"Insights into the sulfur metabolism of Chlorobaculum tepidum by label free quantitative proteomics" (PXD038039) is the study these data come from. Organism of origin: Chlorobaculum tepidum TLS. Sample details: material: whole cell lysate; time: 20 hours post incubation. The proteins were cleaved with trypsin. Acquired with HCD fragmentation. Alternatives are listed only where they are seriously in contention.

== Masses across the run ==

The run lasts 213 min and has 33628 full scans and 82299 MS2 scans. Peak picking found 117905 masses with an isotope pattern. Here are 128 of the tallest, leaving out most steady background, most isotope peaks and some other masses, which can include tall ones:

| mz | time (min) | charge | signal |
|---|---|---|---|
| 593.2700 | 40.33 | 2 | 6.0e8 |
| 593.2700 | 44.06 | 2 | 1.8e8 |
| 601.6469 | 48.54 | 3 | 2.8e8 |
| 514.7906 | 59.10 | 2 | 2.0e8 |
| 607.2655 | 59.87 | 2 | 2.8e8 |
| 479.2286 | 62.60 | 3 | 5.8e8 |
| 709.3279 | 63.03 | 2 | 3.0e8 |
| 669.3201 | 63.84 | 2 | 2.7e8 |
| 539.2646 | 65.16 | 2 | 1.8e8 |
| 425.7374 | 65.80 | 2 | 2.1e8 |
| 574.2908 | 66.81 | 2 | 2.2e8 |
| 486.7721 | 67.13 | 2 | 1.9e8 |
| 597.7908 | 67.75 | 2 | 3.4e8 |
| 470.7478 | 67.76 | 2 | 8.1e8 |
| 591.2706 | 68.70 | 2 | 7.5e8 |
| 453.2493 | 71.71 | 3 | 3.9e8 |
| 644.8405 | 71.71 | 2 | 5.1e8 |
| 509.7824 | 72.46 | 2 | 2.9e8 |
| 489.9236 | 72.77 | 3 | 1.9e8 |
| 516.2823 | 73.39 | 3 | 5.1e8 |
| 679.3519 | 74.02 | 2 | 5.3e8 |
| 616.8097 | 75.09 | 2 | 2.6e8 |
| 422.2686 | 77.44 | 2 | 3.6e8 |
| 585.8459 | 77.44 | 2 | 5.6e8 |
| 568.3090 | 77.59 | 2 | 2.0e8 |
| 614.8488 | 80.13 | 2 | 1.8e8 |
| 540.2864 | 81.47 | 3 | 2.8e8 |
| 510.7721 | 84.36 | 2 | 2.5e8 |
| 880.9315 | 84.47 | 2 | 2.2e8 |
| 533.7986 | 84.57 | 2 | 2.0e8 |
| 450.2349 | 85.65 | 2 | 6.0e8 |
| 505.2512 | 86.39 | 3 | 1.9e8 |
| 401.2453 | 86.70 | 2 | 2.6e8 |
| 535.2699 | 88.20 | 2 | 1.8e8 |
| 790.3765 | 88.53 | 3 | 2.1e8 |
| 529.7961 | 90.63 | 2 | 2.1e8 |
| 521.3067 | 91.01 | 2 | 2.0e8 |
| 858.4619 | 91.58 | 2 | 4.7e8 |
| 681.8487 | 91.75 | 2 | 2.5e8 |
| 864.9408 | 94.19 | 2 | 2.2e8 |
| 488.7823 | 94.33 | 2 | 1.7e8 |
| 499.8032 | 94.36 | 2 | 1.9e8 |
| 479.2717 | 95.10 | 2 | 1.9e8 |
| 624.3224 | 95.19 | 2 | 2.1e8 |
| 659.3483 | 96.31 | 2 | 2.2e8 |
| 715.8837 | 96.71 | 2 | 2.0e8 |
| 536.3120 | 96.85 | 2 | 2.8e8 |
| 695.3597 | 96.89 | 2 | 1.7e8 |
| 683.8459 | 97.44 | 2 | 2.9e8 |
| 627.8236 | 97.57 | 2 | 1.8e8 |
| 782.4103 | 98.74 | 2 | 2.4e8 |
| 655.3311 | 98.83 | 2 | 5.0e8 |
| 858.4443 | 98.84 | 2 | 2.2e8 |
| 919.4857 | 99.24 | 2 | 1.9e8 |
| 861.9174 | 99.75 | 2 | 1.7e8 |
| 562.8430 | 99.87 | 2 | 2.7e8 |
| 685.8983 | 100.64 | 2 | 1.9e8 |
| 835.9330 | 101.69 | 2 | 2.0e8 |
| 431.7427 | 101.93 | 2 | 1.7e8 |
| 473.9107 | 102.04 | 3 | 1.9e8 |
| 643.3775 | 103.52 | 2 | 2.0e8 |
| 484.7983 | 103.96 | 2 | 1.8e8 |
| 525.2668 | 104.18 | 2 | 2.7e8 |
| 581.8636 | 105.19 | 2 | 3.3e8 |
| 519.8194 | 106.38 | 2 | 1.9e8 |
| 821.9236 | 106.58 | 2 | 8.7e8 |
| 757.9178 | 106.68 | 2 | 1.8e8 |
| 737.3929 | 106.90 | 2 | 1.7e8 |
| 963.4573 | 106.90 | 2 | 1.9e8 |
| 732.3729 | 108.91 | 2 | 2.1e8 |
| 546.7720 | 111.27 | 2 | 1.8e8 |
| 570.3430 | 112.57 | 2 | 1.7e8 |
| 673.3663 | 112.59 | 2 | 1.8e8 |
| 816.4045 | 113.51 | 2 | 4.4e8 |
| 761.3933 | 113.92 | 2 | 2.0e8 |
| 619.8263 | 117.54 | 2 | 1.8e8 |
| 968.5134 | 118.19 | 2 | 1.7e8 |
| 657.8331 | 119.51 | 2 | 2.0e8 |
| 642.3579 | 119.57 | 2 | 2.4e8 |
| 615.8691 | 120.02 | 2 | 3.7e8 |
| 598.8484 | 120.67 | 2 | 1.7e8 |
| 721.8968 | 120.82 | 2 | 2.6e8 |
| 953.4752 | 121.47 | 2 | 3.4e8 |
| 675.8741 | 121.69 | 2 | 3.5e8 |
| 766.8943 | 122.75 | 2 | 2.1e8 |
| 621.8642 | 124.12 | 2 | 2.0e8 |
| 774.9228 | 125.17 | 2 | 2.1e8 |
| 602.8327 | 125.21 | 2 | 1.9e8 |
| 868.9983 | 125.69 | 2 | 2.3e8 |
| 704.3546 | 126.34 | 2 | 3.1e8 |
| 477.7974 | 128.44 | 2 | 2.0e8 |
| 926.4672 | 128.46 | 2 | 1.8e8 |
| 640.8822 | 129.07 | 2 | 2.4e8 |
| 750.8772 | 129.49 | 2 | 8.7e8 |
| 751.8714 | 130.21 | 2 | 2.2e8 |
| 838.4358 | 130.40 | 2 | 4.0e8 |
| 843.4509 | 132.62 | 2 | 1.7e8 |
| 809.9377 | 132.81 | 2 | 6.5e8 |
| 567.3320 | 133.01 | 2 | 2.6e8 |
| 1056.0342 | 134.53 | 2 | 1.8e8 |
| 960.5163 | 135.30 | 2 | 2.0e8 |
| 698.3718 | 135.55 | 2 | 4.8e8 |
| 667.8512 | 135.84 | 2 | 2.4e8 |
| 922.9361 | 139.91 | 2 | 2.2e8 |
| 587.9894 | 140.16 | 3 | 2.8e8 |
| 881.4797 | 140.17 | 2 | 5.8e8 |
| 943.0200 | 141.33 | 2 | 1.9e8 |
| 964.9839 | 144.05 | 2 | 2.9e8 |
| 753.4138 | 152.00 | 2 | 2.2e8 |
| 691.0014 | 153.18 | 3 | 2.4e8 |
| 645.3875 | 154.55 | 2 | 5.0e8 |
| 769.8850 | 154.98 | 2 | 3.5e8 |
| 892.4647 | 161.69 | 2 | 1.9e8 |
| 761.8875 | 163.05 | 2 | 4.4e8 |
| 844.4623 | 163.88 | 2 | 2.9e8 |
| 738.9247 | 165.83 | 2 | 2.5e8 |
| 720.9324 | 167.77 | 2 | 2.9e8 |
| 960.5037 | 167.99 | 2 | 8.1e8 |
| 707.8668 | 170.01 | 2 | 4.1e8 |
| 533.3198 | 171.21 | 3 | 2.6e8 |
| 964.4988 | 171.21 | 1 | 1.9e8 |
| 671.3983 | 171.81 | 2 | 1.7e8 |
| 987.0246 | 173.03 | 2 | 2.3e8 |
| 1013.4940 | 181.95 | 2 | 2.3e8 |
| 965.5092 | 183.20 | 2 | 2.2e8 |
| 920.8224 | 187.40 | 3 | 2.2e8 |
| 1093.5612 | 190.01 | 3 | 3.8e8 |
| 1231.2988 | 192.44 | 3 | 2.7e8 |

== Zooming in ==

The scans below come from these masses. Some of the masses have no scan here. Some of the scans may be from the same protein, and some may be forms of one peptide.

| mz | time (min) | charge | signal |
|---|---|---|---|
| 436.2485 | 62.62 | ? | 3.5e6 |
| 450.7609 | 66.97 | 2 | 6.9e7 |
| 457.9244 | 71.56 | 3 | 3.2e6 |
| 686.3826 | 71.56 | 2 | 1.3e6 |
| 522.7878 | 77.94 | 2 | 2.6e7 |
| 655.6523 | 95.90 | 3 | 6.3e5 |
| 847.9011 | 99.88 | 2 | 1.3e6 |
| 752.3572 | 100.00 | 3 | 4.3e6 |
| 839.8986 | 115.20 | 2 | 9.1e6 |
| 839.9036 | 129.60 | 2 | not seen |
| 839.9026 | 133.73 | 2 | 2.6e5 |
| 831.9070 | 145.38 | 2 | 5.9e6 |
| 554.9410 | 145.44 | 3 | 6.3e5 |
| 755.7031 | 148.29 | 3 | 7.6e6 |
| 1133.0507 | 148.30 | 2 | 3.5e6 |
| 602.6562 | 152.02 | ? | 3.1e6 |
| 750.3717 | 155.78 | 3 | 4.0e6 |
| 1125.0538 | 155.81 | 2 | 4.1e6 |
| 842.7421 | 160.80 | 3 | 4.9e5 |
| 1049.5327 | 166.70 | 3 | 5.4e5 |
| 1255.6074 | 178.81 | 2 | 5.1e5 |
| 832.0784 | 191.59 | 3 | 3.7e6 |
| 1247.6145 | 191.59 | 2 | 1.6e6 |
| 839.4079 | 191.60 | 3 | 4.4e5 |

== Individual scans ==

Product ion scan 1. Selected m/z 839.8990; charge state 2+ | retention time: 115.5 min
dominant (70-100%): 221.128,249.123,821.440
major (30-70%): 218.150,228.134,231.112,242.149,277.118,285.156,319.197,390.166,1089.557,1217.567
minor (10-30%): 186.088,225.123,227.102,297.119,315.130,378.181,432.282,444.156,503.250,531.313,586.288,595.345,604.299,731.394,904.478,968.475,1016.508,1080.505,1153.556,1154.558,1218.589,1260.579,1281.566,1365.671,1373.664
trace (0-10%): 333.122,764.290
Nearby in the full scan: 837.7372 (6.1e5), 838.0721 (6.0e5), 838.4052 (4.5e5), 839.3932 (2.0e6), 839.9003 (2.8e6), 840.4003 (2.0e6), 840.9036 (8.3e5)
Match: FTFEGQM[Oxidation]PEYLTAK picked at isotope +1, fairly confident, 90%
Source protein: 3-isopropylmalate dehydratase, large subunit, putative (CT0614, Q8KER8)
Assigned peaks: {"186.088": "internal GQ", "218.150": "y_2", "221.128": "a_2", "227.102": "internal PE", "231.112": "b_2-H2O", "249.123": "b_2", "277.118": "internal FE", "297.119": "internal EGQ-H2O", "315.130": "internal EGQ", "319.197": "y_3", "333.122": "internal GQM[Oxidation]", "378.181": "b_3-H2O", "390.166": "internal PEY", "432.282": "y_4", "503.250": "internal PEYL", "595.345": "y_5", "604.299": "internal PEYLT", "821.440": "y_7", "904.478": "y_8-CH4SO", "968.475": "y_8", "1089.557": "y_10-CH4SO", "1153.556": "y_10", "1154.558": "y_10 isotope", "1365.671": "y_12-CH4SO"}

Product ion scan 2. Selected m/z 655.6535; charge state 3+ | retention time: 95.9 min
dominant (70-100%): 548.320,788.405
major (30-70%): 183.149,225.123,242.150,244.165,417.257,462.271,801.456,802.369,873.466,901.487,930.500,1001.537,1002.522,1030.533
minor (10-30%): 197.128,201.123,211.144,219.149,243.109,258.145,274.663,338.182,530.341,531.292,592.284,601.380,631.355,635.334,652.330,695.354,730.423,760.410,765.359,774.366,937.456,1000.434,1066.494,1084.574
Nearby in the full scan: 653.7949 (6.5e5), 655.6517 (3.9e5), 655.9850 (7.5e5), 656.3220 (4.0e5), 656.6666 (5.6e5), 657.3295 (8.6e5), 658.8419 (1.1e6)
Match: LQIDEAM[Oxidation]M[Oxidation]AEAEALKNR, confident, 99%
Source protein: Signal recognition particle protein (ffh, Q8KD87)
Assigned peaks: {"225.123": "b_2-NH3", "242.150": "b_2", "417.257": "y_3", "530.341": "y_4", "601.380": "y_5", "652.330": "b_6-H2O", "730.423": "y_6", "801.456": "y_7", "930.500": "y_8", "1001.537": "y_9", "1084.574": "y_10-CH4SO"}
Likely interfering peptide: SGYQRPVIEGGQM[Oxidation]PIYR (3+), giving y_2 338.182, y_4 548.320, b_5 592.284, y_5 695.354, b_7 788.405, b_8 901.487, y_8 937.456, b_9 1030.533, y_9 1066.494

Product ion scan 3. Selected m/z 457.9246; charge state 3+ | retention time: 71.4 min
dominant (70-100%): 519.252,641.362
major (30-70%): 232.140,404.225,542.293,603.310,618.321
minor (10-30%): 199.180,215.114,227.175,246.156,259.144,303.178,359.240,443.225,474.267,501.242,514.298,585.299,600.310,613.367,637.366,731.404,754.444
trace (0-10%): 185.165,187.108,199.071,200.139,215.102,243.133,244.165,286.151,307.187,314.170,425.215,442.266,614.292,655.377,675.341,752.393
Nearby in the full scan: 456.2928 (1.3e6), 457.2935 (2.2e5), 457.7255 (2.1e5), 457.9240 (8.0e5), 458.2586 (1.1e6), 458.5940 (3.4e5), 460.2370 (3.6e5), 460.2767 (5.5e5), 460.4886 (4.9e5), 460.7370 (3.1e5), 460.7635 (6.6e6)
Match: AGAKDVVIVDTAGR, confident, 99%
Source protein: Signal recognition particle protein (ffh, Q8KD87)
Assigned peaks: {"187.108": "internal DV-CO", "200.139": "internal AK", "215.102": "internal DV", "215.114": "y_2-NH3", "232.140": "y_2", "286.151": "y_3-NH3", "303.178": "y_3", "314.170": "internal DVV", "404.225": "y_4", "425.215": "b_5-H2O", "442.266": "internal KDVV", "443.225": "b_5", "501.242": "y_5-H2O", "514.298": "a_6", "519.252": "y_5", "542.293": "b_6", "600.310": "y_6-H2O", "613.367": "a_7", "618.321": "y_6", "641.362": "b_7", "731.404": "y_7", "754.444": "b_8"}

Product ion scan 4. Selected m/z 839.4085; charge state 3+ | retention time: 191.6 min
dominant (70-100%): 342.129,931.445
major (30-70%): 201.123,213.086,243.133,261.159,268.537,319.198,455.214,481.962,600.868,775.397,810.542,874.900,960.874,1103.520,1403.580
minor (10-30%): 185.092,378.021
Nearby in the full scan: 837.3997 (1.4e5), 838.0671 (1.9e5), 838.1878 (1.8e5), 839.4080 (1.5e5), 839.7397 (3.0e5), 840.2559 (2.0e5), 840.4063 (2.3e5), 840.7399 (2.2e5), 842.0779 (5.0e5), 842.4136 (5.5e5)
Match: LSPDELLFVVDSMMGQEAVNTAK and a sodium ion in place of a proton (+21.982 Da), position not fixed by the fragments, tentative, 40% or none of these, tentative, 60%
Source protein: Signal recognition particle protein (ffh, Q8KD87), if the peptide is right
Assigned peaks: {"201.123": "b_2", "319.198": "y_3", "342.129": "internal PDE", "455.214": "internal PDEL", "874.900": "y_16²⁺", "931.445": "y_17²⁺", "1403.580": "y_13"}

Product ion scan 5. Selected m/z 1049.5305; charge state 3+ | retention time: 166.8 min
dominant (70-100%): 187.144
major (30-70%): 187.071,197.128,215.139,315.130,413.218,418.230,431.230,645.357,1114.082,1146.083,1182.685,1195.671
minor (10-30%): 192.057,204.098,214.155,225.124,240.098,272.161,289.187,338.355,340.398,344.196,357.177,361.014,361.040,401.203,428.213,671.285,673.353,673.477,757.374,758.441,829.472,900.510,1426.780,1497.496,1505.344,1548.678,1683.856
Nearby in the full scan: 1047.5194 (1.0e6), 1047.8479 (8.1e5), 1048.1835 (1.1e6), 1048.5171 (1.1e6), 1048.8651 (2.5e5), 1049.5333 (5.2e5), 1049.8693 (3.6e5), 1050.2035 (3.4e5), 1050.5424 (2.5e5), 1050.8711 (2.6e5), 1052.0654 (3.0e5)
Match: TLGEQIDVPVFSIEEQDAM[Oxidation]KAALGGLEAAK, fairly confident, 90%
Source protein: Signal recognition particle protein (ffh, Q8KD87)
Assigned peaks: {"187.071": "internal GE", "187.144": "a_2", "197.128": "b_2-H2O", "215.139": "b_2", "272.161": "b_3", "289.187": "y_3", "315.130": "internal GEQ", "344.196": "internal PVF", "357.177": "internal QID", "401.203": "b_4", "418.230": "y_4", "428.213": "internal LGEQ", "431.230": "internal PVFS", "645.357": "y_7", "673.353": "internal PVFSIE", "757.374": "b_7", "758.441": "y_8", "829.472": "y_9", "900.510": "y_10", "1114.082": "y_22-CH4SO²⁺", "1146.083": "y_22²⁺", "1182.685": "y_13-CH4SO", "1683.856": "y_17-CH4SO"}

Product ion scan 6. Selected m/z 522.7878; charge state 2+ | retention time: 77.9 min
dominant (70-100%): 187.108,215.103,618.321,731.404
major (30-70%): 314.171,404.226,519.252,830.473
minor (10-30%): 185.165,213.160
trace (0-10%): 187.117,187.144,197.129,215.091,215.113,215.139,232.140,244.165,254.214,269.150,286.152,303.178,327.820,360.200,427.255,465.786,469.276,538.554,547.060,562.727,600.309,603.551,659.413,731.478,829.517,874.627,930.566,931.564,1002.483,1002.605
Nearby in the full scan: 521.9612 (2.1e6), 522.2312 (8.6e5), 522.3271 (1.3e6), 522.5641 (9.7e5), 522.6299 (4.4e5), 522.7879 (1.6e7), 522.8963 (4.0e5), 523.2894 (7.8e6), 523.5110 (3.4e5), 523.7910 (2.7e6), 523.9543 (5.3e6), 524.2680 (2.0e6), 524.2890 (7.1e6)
Match: DVVIVDTAGR, tentative, 50% or DVVLVDTAGR, tentative, 50%
These differ only by I and L, which have the same mass.
Source protein: Signal recognition particle protein (ffh, Q8KD87)
Assigned peaks, assuming the first: {"185.165": "internal VI-CO", "187.108": "a_2", "213.160": "internal VI", "215.103": "b_2", "215.113": "y_2-NH3", "232.140": "y_2", "286.152": "y_3-NH3", "303.178": "y_3", "314.171": "b_3", "404.226": "y_4", "427.255": "b_4", "519.252": "y_5", "600.309": "y_6-H2O", "618.321": "y_6", "731.404": "y_7", "830.473": "y_8"}

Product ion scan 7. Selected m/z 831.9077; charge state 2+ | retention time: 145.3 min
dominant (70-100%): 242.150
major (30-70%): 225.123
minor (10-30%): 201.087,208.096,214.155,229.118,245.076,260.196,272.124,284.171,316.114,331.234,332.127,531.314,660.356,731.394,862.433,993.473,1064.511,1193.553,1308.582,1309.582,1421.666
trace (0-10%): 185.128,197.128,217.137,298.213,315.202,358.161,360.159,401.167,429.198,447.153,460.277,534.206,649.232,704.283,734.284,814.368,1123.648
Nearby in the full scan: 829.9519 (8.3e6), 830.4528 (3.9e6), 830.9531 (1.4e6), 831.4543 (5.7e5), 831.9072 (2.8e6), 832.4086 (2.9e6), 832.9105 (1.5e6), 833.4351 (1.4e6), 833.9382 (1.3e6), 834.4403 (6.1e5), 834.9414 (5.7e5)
Match: LQIDEAMMAEAEALK, confident, 99%
Source protein: Signal recognition particle protein (ffh, Q8KD87)
Assigned peaks: {"185.128": "internal AL", "201.087": "internal EA", "214.155": "a_2", "225.123": "b_2-NH3", "229.118": "internal ID", "242.150": "b_2", "245.076": "internal DE", "260.196": "y_2", "272.124": "internal AEA", "316.114": "internal DEA", "331.234": "y_3", "332.127": "internal EAM", "358.161": "internal IDE", "401.167": "internal AEAE", "429.198": "internal IDEA", "447.153": "internal DEAM", "460.277": "y_4", "531.314": "y_5", "660.356": "y_6", "731.394": "y_7", "862.433": "y_8", "993.473": "y_9", "1064.511": "y_10", "1193.553": "y_11", "1308.582": "y_12", "1309.582": "y_12 isotope", "1421.666": "y_13"}

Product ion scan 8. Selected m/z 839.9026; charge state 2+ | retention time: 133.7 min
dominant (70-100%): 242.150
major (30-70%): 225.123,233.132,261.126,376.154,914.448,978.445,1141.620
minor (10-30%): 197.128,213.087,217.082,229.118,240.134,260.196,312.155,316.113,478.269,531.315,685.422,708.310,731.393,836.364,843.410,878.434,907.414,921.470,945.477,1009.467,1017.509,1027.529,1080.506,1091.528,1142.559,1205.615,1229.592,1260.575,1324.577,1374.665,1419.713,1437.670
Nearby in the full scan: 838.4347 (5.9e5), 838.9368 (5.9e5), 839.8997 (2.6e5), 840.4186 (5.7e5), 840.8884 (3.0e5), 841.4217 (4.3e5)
Compared with scan 7, the neutral mass is about 15.99 Da heavier. Recurring here: that scan's b_2, y_2, y_5 and y_7. Moved by the same mass: that scan's y_8 to 878.434, y_9 to 1009.467, y_10 to 1080.506, y_12 to 1324.577, y_13 to 1437.670.
Match: LQIDEAMM[Oxidation]AEAEALK, fairly confident, 95%
Source protein: Signal recognition particle protein (ffh, Q8KD87)
Assigned peaks: {"225.123": "b_2-NH3", "242.150": "b_2", "260.196": "y_2", "316.113": "internal DEA", "531.315": "y_5", "731.393": "y_7", "878.434": "y_8", "945.477": "y_9-CH4SO", "1009.467": "y_9", "1080.506": "y_10", "1260.575": "y_12-CH4SO", "1324.577": "y_12", "1437.670": "y_13"}
Likely interfering peptide: M[Oxidation]IDVGGGIGDISAAM[Oxidation]LK (2+), giving b_2 261.126, b_3 376.154, y_4 478.269, y_9 921.470, y_13 1205.615, y_15 1419.713

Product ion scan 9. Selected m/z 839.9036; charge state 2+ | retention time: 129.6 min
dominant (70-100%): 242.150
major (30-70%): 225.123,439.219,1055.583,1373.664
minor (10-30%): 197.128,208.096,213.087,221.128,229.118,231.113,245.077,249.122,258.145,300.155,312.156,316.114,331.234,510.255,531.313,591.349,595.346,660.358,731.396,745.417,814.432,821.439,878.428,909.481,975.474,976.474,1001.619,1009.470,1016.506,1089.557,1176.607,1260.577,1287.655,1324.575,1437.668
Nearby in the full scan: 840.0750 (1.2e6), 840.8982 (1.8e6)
Same precursor as scan 8, but 4 min earlier. Recurring here: that scan's b_2, y_5, y_7, y_8, y_9, y_12 and y_13.
Match: LQIDEAMM[Oxidation]AEAEALK, fairly confident, 95%
Source protein: Signal recognition particle protein (ffh, Q8KD87)
Assigned peaks: {"225.123": "b_2-NH3", "242.150": "b_2", "316.114": "internal DEA", "331.234": "y_3", "531.313": "y_5", "660.358": "y_6", "731.396": "y_7", "814.432": "y_8-CH4SO", "878.428": "y_8", "1009.470": "y_9", "1016.506": "y_10-CH4SO", "1260.577": "y_12-CH4SO", "1324.575": "y_12", "1373.664": "y_13-CH4SO", "1437.668": "y_13"}

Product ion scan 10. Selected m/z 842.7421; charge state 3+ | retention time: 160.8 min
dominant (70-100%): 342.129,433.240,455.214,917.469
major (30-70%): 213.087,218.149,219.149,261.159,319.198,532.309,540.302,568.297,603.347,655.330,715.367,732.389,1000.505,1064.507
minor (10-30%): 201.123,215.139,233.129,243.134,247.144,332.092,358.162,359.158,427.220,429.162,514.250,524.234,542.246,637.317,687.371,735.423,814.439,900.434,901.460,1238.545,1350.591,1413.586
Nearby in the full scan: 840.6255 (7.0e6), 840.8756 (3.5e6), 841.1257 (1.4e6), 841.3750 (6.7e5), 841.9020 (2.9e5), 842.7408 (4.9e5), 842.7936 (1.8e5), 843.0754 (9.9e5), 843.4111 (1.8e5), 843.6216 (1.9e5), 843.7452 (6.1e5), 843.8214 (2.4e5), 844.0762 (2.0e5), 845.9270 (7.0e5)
Match: LSPDELLFVVDSM[Oxidation]M[Oxidation]GQEAVNTAK, confident, 99%
Source protein: Signal recognition particle protein (ffh, Q8KD87)
Assigned peaks: {"201.123": "b_2", "213.087": "internal PD", "215.139": "internal EL-CO", "218.149": "y_2", "219.149": "internal FV-CO", "243.134": "internal EL", "247.144": "internal FV", "261.159": "internal LF", "319.198": "y_3", "342.129": "internal PDE", "358.162": "internal DEL", "429.162": "internal SPDE", "433.240": "y_4", "455.214": "internal PDEL", "514.250": "a_5", "524.234": "b_5-H2O", "532.309": "y_5", "542.246": "b_5", "568.297": "internal PDELL", "603.347": "y_6", "637.317": "b_6-H2O", "655.330": "b_6", "715.367": "y_7-NH3", "732.389": "y_7", "900.434": "y_9-NH3", "917.469": "y_9", "1000.505": "y_10-CH4SO", "1064.507": "y_10", "1413.586": "y_13"}

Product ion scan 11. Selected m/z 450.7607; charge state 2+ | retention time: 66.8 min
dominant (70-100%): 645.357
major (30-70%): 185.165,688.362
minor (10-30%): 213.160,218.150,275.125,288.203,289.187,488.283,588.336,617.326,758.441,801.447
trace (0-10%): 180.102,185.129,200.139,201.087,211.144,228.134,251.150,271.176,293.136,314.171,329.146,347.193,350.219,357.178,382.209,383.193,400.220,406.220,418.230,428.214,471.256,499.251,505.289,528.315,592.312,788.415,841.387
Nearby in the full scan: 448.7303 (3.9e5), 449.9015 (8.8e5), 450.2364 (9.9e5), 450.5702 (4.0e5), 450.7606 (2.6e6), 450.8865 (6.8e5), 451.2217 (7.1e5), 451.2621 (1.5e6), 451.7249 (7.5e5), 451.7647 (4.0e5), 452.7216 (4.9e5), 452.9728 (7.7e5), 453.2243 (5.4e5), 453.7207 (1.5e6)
Against scan 5, this peptide measures about 2246.06 Da lighter. The peaks in common include that scan's y_3, y_4, y_7 and y_8.
Match: AALGGLEAAK, confident, 99%
Source protein: Signal recognition particle protein (ffh, Q8KD87)
Assigned peaks: {"200.139": "y_2-H2O", "218.150": "y_2", "228.134": "internal LGG", "271.176": "y_3-H2O", "289.187": "y_3", "314.171": "internal LEA", "357.178": "internal GGLE", "400.220": "y_4-H2O", "418.230": "y_4", "588.336": "y_6", "645.357": "y_7", "758.441": "y_8"}
Likely interfering peptide: VLAEAEIR (2+), giving b_2 213.160, y_2 288.203, y_4 488.283, y_5 617.326, y_6 688.362, y_7 801.447

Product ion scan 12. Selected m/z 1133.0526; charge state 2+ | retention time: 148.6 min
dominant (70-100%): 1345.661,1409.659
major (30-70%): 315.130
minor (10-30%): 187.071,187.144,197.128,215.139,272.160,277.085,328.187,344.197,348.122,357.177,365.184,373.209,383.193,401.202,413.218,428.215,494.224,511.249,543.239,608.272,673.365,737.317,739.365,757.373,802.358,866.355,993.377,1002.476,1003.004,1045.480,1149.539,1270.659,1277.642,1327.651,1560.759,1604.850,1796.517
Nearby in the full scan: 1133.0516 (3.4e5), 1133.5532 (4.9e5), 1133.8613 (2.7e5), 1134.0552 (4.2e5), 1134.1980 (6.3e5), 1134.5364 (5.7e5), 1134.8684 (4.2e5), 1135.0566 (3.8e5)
Against scan 5, this peptide measures about 881.48 Da lighter. Shared peaks include that scan's b_2, b_3, b_4 and b_7.
Match: TLGEQIDVPVFSIEEQDAM[Oxidation]K, fairly confident, 90%
Source protein: Signal recognition particle protein (ffh, Q8KD87)
Assigned peaks: {"187.144": "a_2", "197.128": "b_2-H2O", "215.139": "b_2", "272.160": "b_3", "315.130": "internal GEQ", "328.187": "internal IDV", "344.197": "internal PVF", "357.177": "internal QID", "365.184": "y_3", "373.209": "a_4", "383.193": "b_4-H2O", "401.202": "b_4", "428.215": "internal LGEQ", "511.249": "b_5-H2O", "608.272": "y_5", "737.317": "y_6", "739.365": "b_7-H2O", "757.373": "b_7", "802.358": "y_7-CH4SO", "866.355": "y_7", "1002.476": "y_9-CH4SO", "1149.539": "y_10-CH4SO", "1345.661": "y_12-CH4SO", "1409.659": "y_12"}

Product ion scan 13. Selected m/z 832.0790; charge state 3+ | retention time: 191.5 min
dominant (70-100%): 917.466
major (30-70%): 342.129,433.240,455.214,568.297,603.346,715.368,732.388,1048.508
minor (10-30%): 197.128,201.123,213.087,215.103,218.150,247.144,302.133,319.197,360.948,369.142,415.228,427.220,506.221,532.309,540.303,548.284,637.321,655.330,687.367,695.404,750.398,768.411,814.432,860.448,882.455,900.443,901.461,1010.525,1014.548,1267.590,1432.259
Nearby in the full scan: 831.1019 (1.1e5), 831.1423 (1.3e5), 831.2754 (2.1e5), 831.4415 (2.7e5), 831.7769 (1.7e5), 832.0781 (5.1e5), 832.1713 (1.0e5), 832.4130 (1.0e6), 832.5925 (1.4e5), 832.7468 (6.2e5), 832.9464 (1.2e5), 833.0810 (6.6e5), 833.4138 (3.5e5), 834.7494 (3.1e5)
Compared with scan 10, the neutral mass is about 31.99 Da lighter. Recurring here: scan 10's b_6, y_2, y_3, y_4, y_5, y_6, y_7 and y_9.
Match: LSPDELLFVVDSMMGQEAVNTAK, confident, 99%
Source protein: Signal recognition particle protein (ffh, Q8KD87)
Assigned peaks: {"201.123": "b_2", "213.087": "internal PD", "215.103": "internal VD", "218.150": "y_2", "247.144": "internal FV", "302.133": "internal VDS", "319.197": "y_3", "342.129": "internal PDE", "415.228": "y_4-H2O", "433.240": "y_4", "455.214": "internal PDEL", "532.309": "y_5", "568.297": "internal PDELL", "603.346": "y_6", "637.321": "b_6-H2O", "655.330": "b_6", "715.368": "y_7-NH3", "732.388": "y_7", "750.398": "b_7-H2O", "768.411": "b_7", "860.448": "y_8", "900.443": "y_9-NH3", "917.466": "y_9", "1014.548": "b_9", "1048.508": "y_10"}

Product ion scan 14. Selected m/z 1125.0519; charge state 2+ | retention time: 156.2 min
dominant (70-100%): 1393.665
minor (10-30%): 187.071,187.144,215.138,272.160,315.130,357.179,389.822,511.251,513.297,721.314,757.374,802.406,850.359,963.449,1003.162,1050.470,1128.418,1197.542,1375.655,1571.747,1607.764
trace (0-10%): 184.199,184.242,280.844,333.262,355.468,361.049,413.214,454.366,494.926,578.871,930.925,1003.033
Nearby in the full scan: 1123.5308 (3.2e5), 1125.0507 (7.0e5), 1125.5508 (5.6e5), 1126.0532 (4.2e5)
Compared with scan 12, this peptide measures about 16.00 Da lighter. Shared peaks include that scan's b_2, b_3 and b_7. Moved by the same mass: that scan's y_6 to 721.314, y_7 to 850.359, y_12 to 1393.665.
Match: TLGEQIDVPVFSIEEQDAMK, confident, 99%
Source protein: Signal recognition particle protein (ffh, Q8KD87)
Assigned peaks: {"187.071": "internal GE", "187.144": "a_2", "215.138": "b_2", "272.160": "b_3", "315.130": "internal GEQ", "357.179": "internal QID", "511.251": "b_5-H2O", "721.314": "y_6", "757.374": "b_7", "850.359": "y_7", "963.449": "y_8", "1050.470": "y_9", "1197.542": "y_10", "1375.655": "y_12-H2O", "1393.665": "y_12", "1607.764": "y_14"}

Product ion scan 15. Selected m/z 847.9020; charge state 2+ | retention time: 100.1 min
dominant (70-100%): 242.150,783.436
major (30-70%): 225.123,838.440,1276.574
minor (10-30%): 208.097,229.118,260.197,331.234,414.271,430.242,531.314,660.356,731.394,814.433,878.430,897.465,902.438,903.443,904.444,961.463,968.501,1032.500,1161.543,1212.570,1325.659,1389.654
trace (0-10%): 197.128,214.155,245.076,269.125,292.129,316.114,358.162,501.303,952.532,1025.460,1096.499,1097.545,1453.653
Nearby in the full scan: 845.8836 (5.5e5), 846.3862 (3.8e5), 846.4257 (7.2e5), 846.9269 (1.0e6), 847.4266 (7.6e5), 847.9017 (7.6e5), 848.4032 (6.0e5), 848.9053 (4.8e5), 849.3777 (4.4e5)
Compared with scan 9, this peptide measures about 16.00 Da heavier. The peaks in common include scan 9's b_2, y_3, y_5, y_6, y_7 and y_8. Moved by the same mass: scan 9's y_9 to 1025.460, y_13 to 1453.653.
Match: LQIDEAM[Oxidation]M[Oxidation]AEAEALK, confident, 99%
Source protein: Signal recognition particle protein (ffh, Q8KD87)
Assigned peaks: {"214.155": "a_2", "225.123": "b_2-NH3", "242.150": "b_2", "260.197": "y_2", "316.114": "internal DEA", "331.234": "y_3", "358.162": "internal IDE", "531.314": "y_5", "660.356": "y_6", "731.394": "y_7", "814.433": "y_8-CH4SO", "878.430": "y_8", "961.463": "y_9-CH4SO", "1025.460": "y_9", "1032.500": "y_10-CH4SO", "1096.499": "y_10", "1161.543": "y_11-CH4SO", "1276.574": "y_12-CH4SO", "1389.654": "y_13-CH4SO", "1453.653": "y_13"}

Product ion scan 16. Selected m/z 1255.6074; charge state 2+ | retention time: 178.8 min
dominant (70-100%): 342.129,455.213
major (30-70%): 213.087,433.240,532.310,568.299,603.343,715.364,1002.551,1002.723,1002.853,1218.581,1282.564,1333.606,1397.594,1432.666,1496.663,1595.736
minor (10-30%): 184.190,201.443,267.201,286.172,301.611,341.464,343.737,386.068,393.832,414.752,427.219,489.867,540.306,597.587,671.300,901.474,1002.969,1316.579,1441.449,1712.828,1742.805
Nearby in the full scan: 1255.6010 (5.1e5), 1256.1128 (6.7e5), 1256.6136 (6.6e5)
Against scan 10, this peptide measures about 16.00 Da lighter. Shared peaks include that scan's y_4, y_5 and y_6. Shifted by that mass: that scan's y_13 to 1397.594.
Match: LSPDELLFVVDSMM[Oxidation]GQEAVNTAK, tentative, 55% or LSPDELLFVVDSM[Oxidation]MGQEAVNTAK, doubtful, 35%
Too few site-determining ions to place the modification firmly.
Source protein: Signal recognition particle protein (ffh, Q8KD87)
Assigned peaks, assuming the first: {"342.129": "internal PDE", "433.240": "y_4", "455.213": "internal PDEL", "532.310": "y_5", "568.299": "internal PDELL", "603.343": "y_6", "715.364": "y_7-NH3", "1218.581": "y_12-CH4SO", "1282.564": "y_12", "1333.606": "y_13-CH4SO", "1397.594": "y_13", "1432.666": "y_14-CH4SO", "1496.663": "y_14", "1595.736": "y_15", "1742.805": "y_16"}

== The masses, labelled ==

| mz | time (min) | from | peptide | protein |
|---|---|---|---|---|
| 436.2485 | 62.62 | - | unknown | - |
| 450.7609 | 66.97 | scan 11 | AALGGLEAAK | ffh |
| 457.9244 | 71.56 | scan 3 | AGAKDVVIVDTAGR | ffh |
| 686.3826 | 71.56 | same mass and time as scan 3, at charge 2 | AGAKDVVIVDTAGR | ffh |
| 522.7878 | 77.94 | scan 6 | DVVIVDTAGR (I or L uncertain) | ffh |
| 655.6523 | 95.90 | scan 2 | LQIDEAM[Oxidation]M[Oxidation]AEAEALKNR | ffh |
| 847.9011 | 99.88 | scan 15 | LQIDEAM[Oxidation]M[Oxidation]AEAEALK | ffh |
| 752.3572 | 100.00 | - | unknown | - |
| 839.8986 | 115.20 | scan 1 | FTFEGQM[Oxidation]PEYLTAK picked at isotope +1 | 3-isopropylmalate dehydratase, large subunit, putative (Q8KER8) |
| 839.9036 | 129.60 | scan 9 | LQIDEAMM[Oxidation]AEAEALK | ffh |
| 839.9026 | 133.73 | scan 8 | LQIDEAMM[Oxidation]AEAEALK | ffh |
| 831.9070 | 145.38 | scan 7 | LQIDEAMMAEAEALK | ffh |
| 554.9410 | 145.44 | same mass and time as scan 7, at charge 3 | LQIDEAMMAEAEALK | ffh |
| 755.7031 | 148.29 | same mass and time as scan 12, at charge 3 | TLGEQIDVPVFSIEEQDAM[Oxidation]K | ffh |
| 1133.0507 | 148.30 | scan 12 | TLGEQIDVPVFSIEEQDAM[Oxidation]K | ffh |
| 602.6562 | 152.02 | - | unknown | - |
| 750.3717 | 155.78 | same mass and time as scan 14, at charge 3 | TLGEQIDVPVFSIEEQDAMK | ffh |
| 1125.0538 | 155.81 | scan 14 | TLGEQIDVPVFSIEEQDAMK | ffh |
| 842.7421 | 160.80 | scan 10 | LSPDELLFVVDSM[Oxidation]M[Oxidation]GQEAVNTAK | ffh |
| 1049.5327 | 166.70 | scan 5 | TLGEQIDVPVFSIEEQDAM[Oxidation]KAALGGLEAAK | ffh |
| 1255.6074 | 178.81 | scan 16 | LSPDELLFVVDSMM[Oxidation]GQEAVNTAK (site uncertain) | ffh |
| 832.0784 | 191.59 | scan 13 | LSPDELLFVVDSMMGQEAVNTAK | ffh |
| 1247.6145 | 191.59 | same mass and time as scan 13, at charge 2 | LSPDELLFVVDSMMGQEAVNTAK | ffh |
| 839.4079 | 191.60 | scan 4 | LSPDELLFVVDSMMGQEAVNTAK with a sodium ion in place of a proton (+21.982 Da) (unlocalised) (only a guess) | ffh, if the peptide is right |

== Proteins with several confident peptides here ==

- Scans 2, 3, 5, 6, 7, 8, 9, 10, 11, 12, 13, 14, 15 and 16: 8 peptides of Signal recognition particle protein (ffh, Q8KD87). These scans cover residues 150-233 of its 449 residues. Scan 4 may belong here too.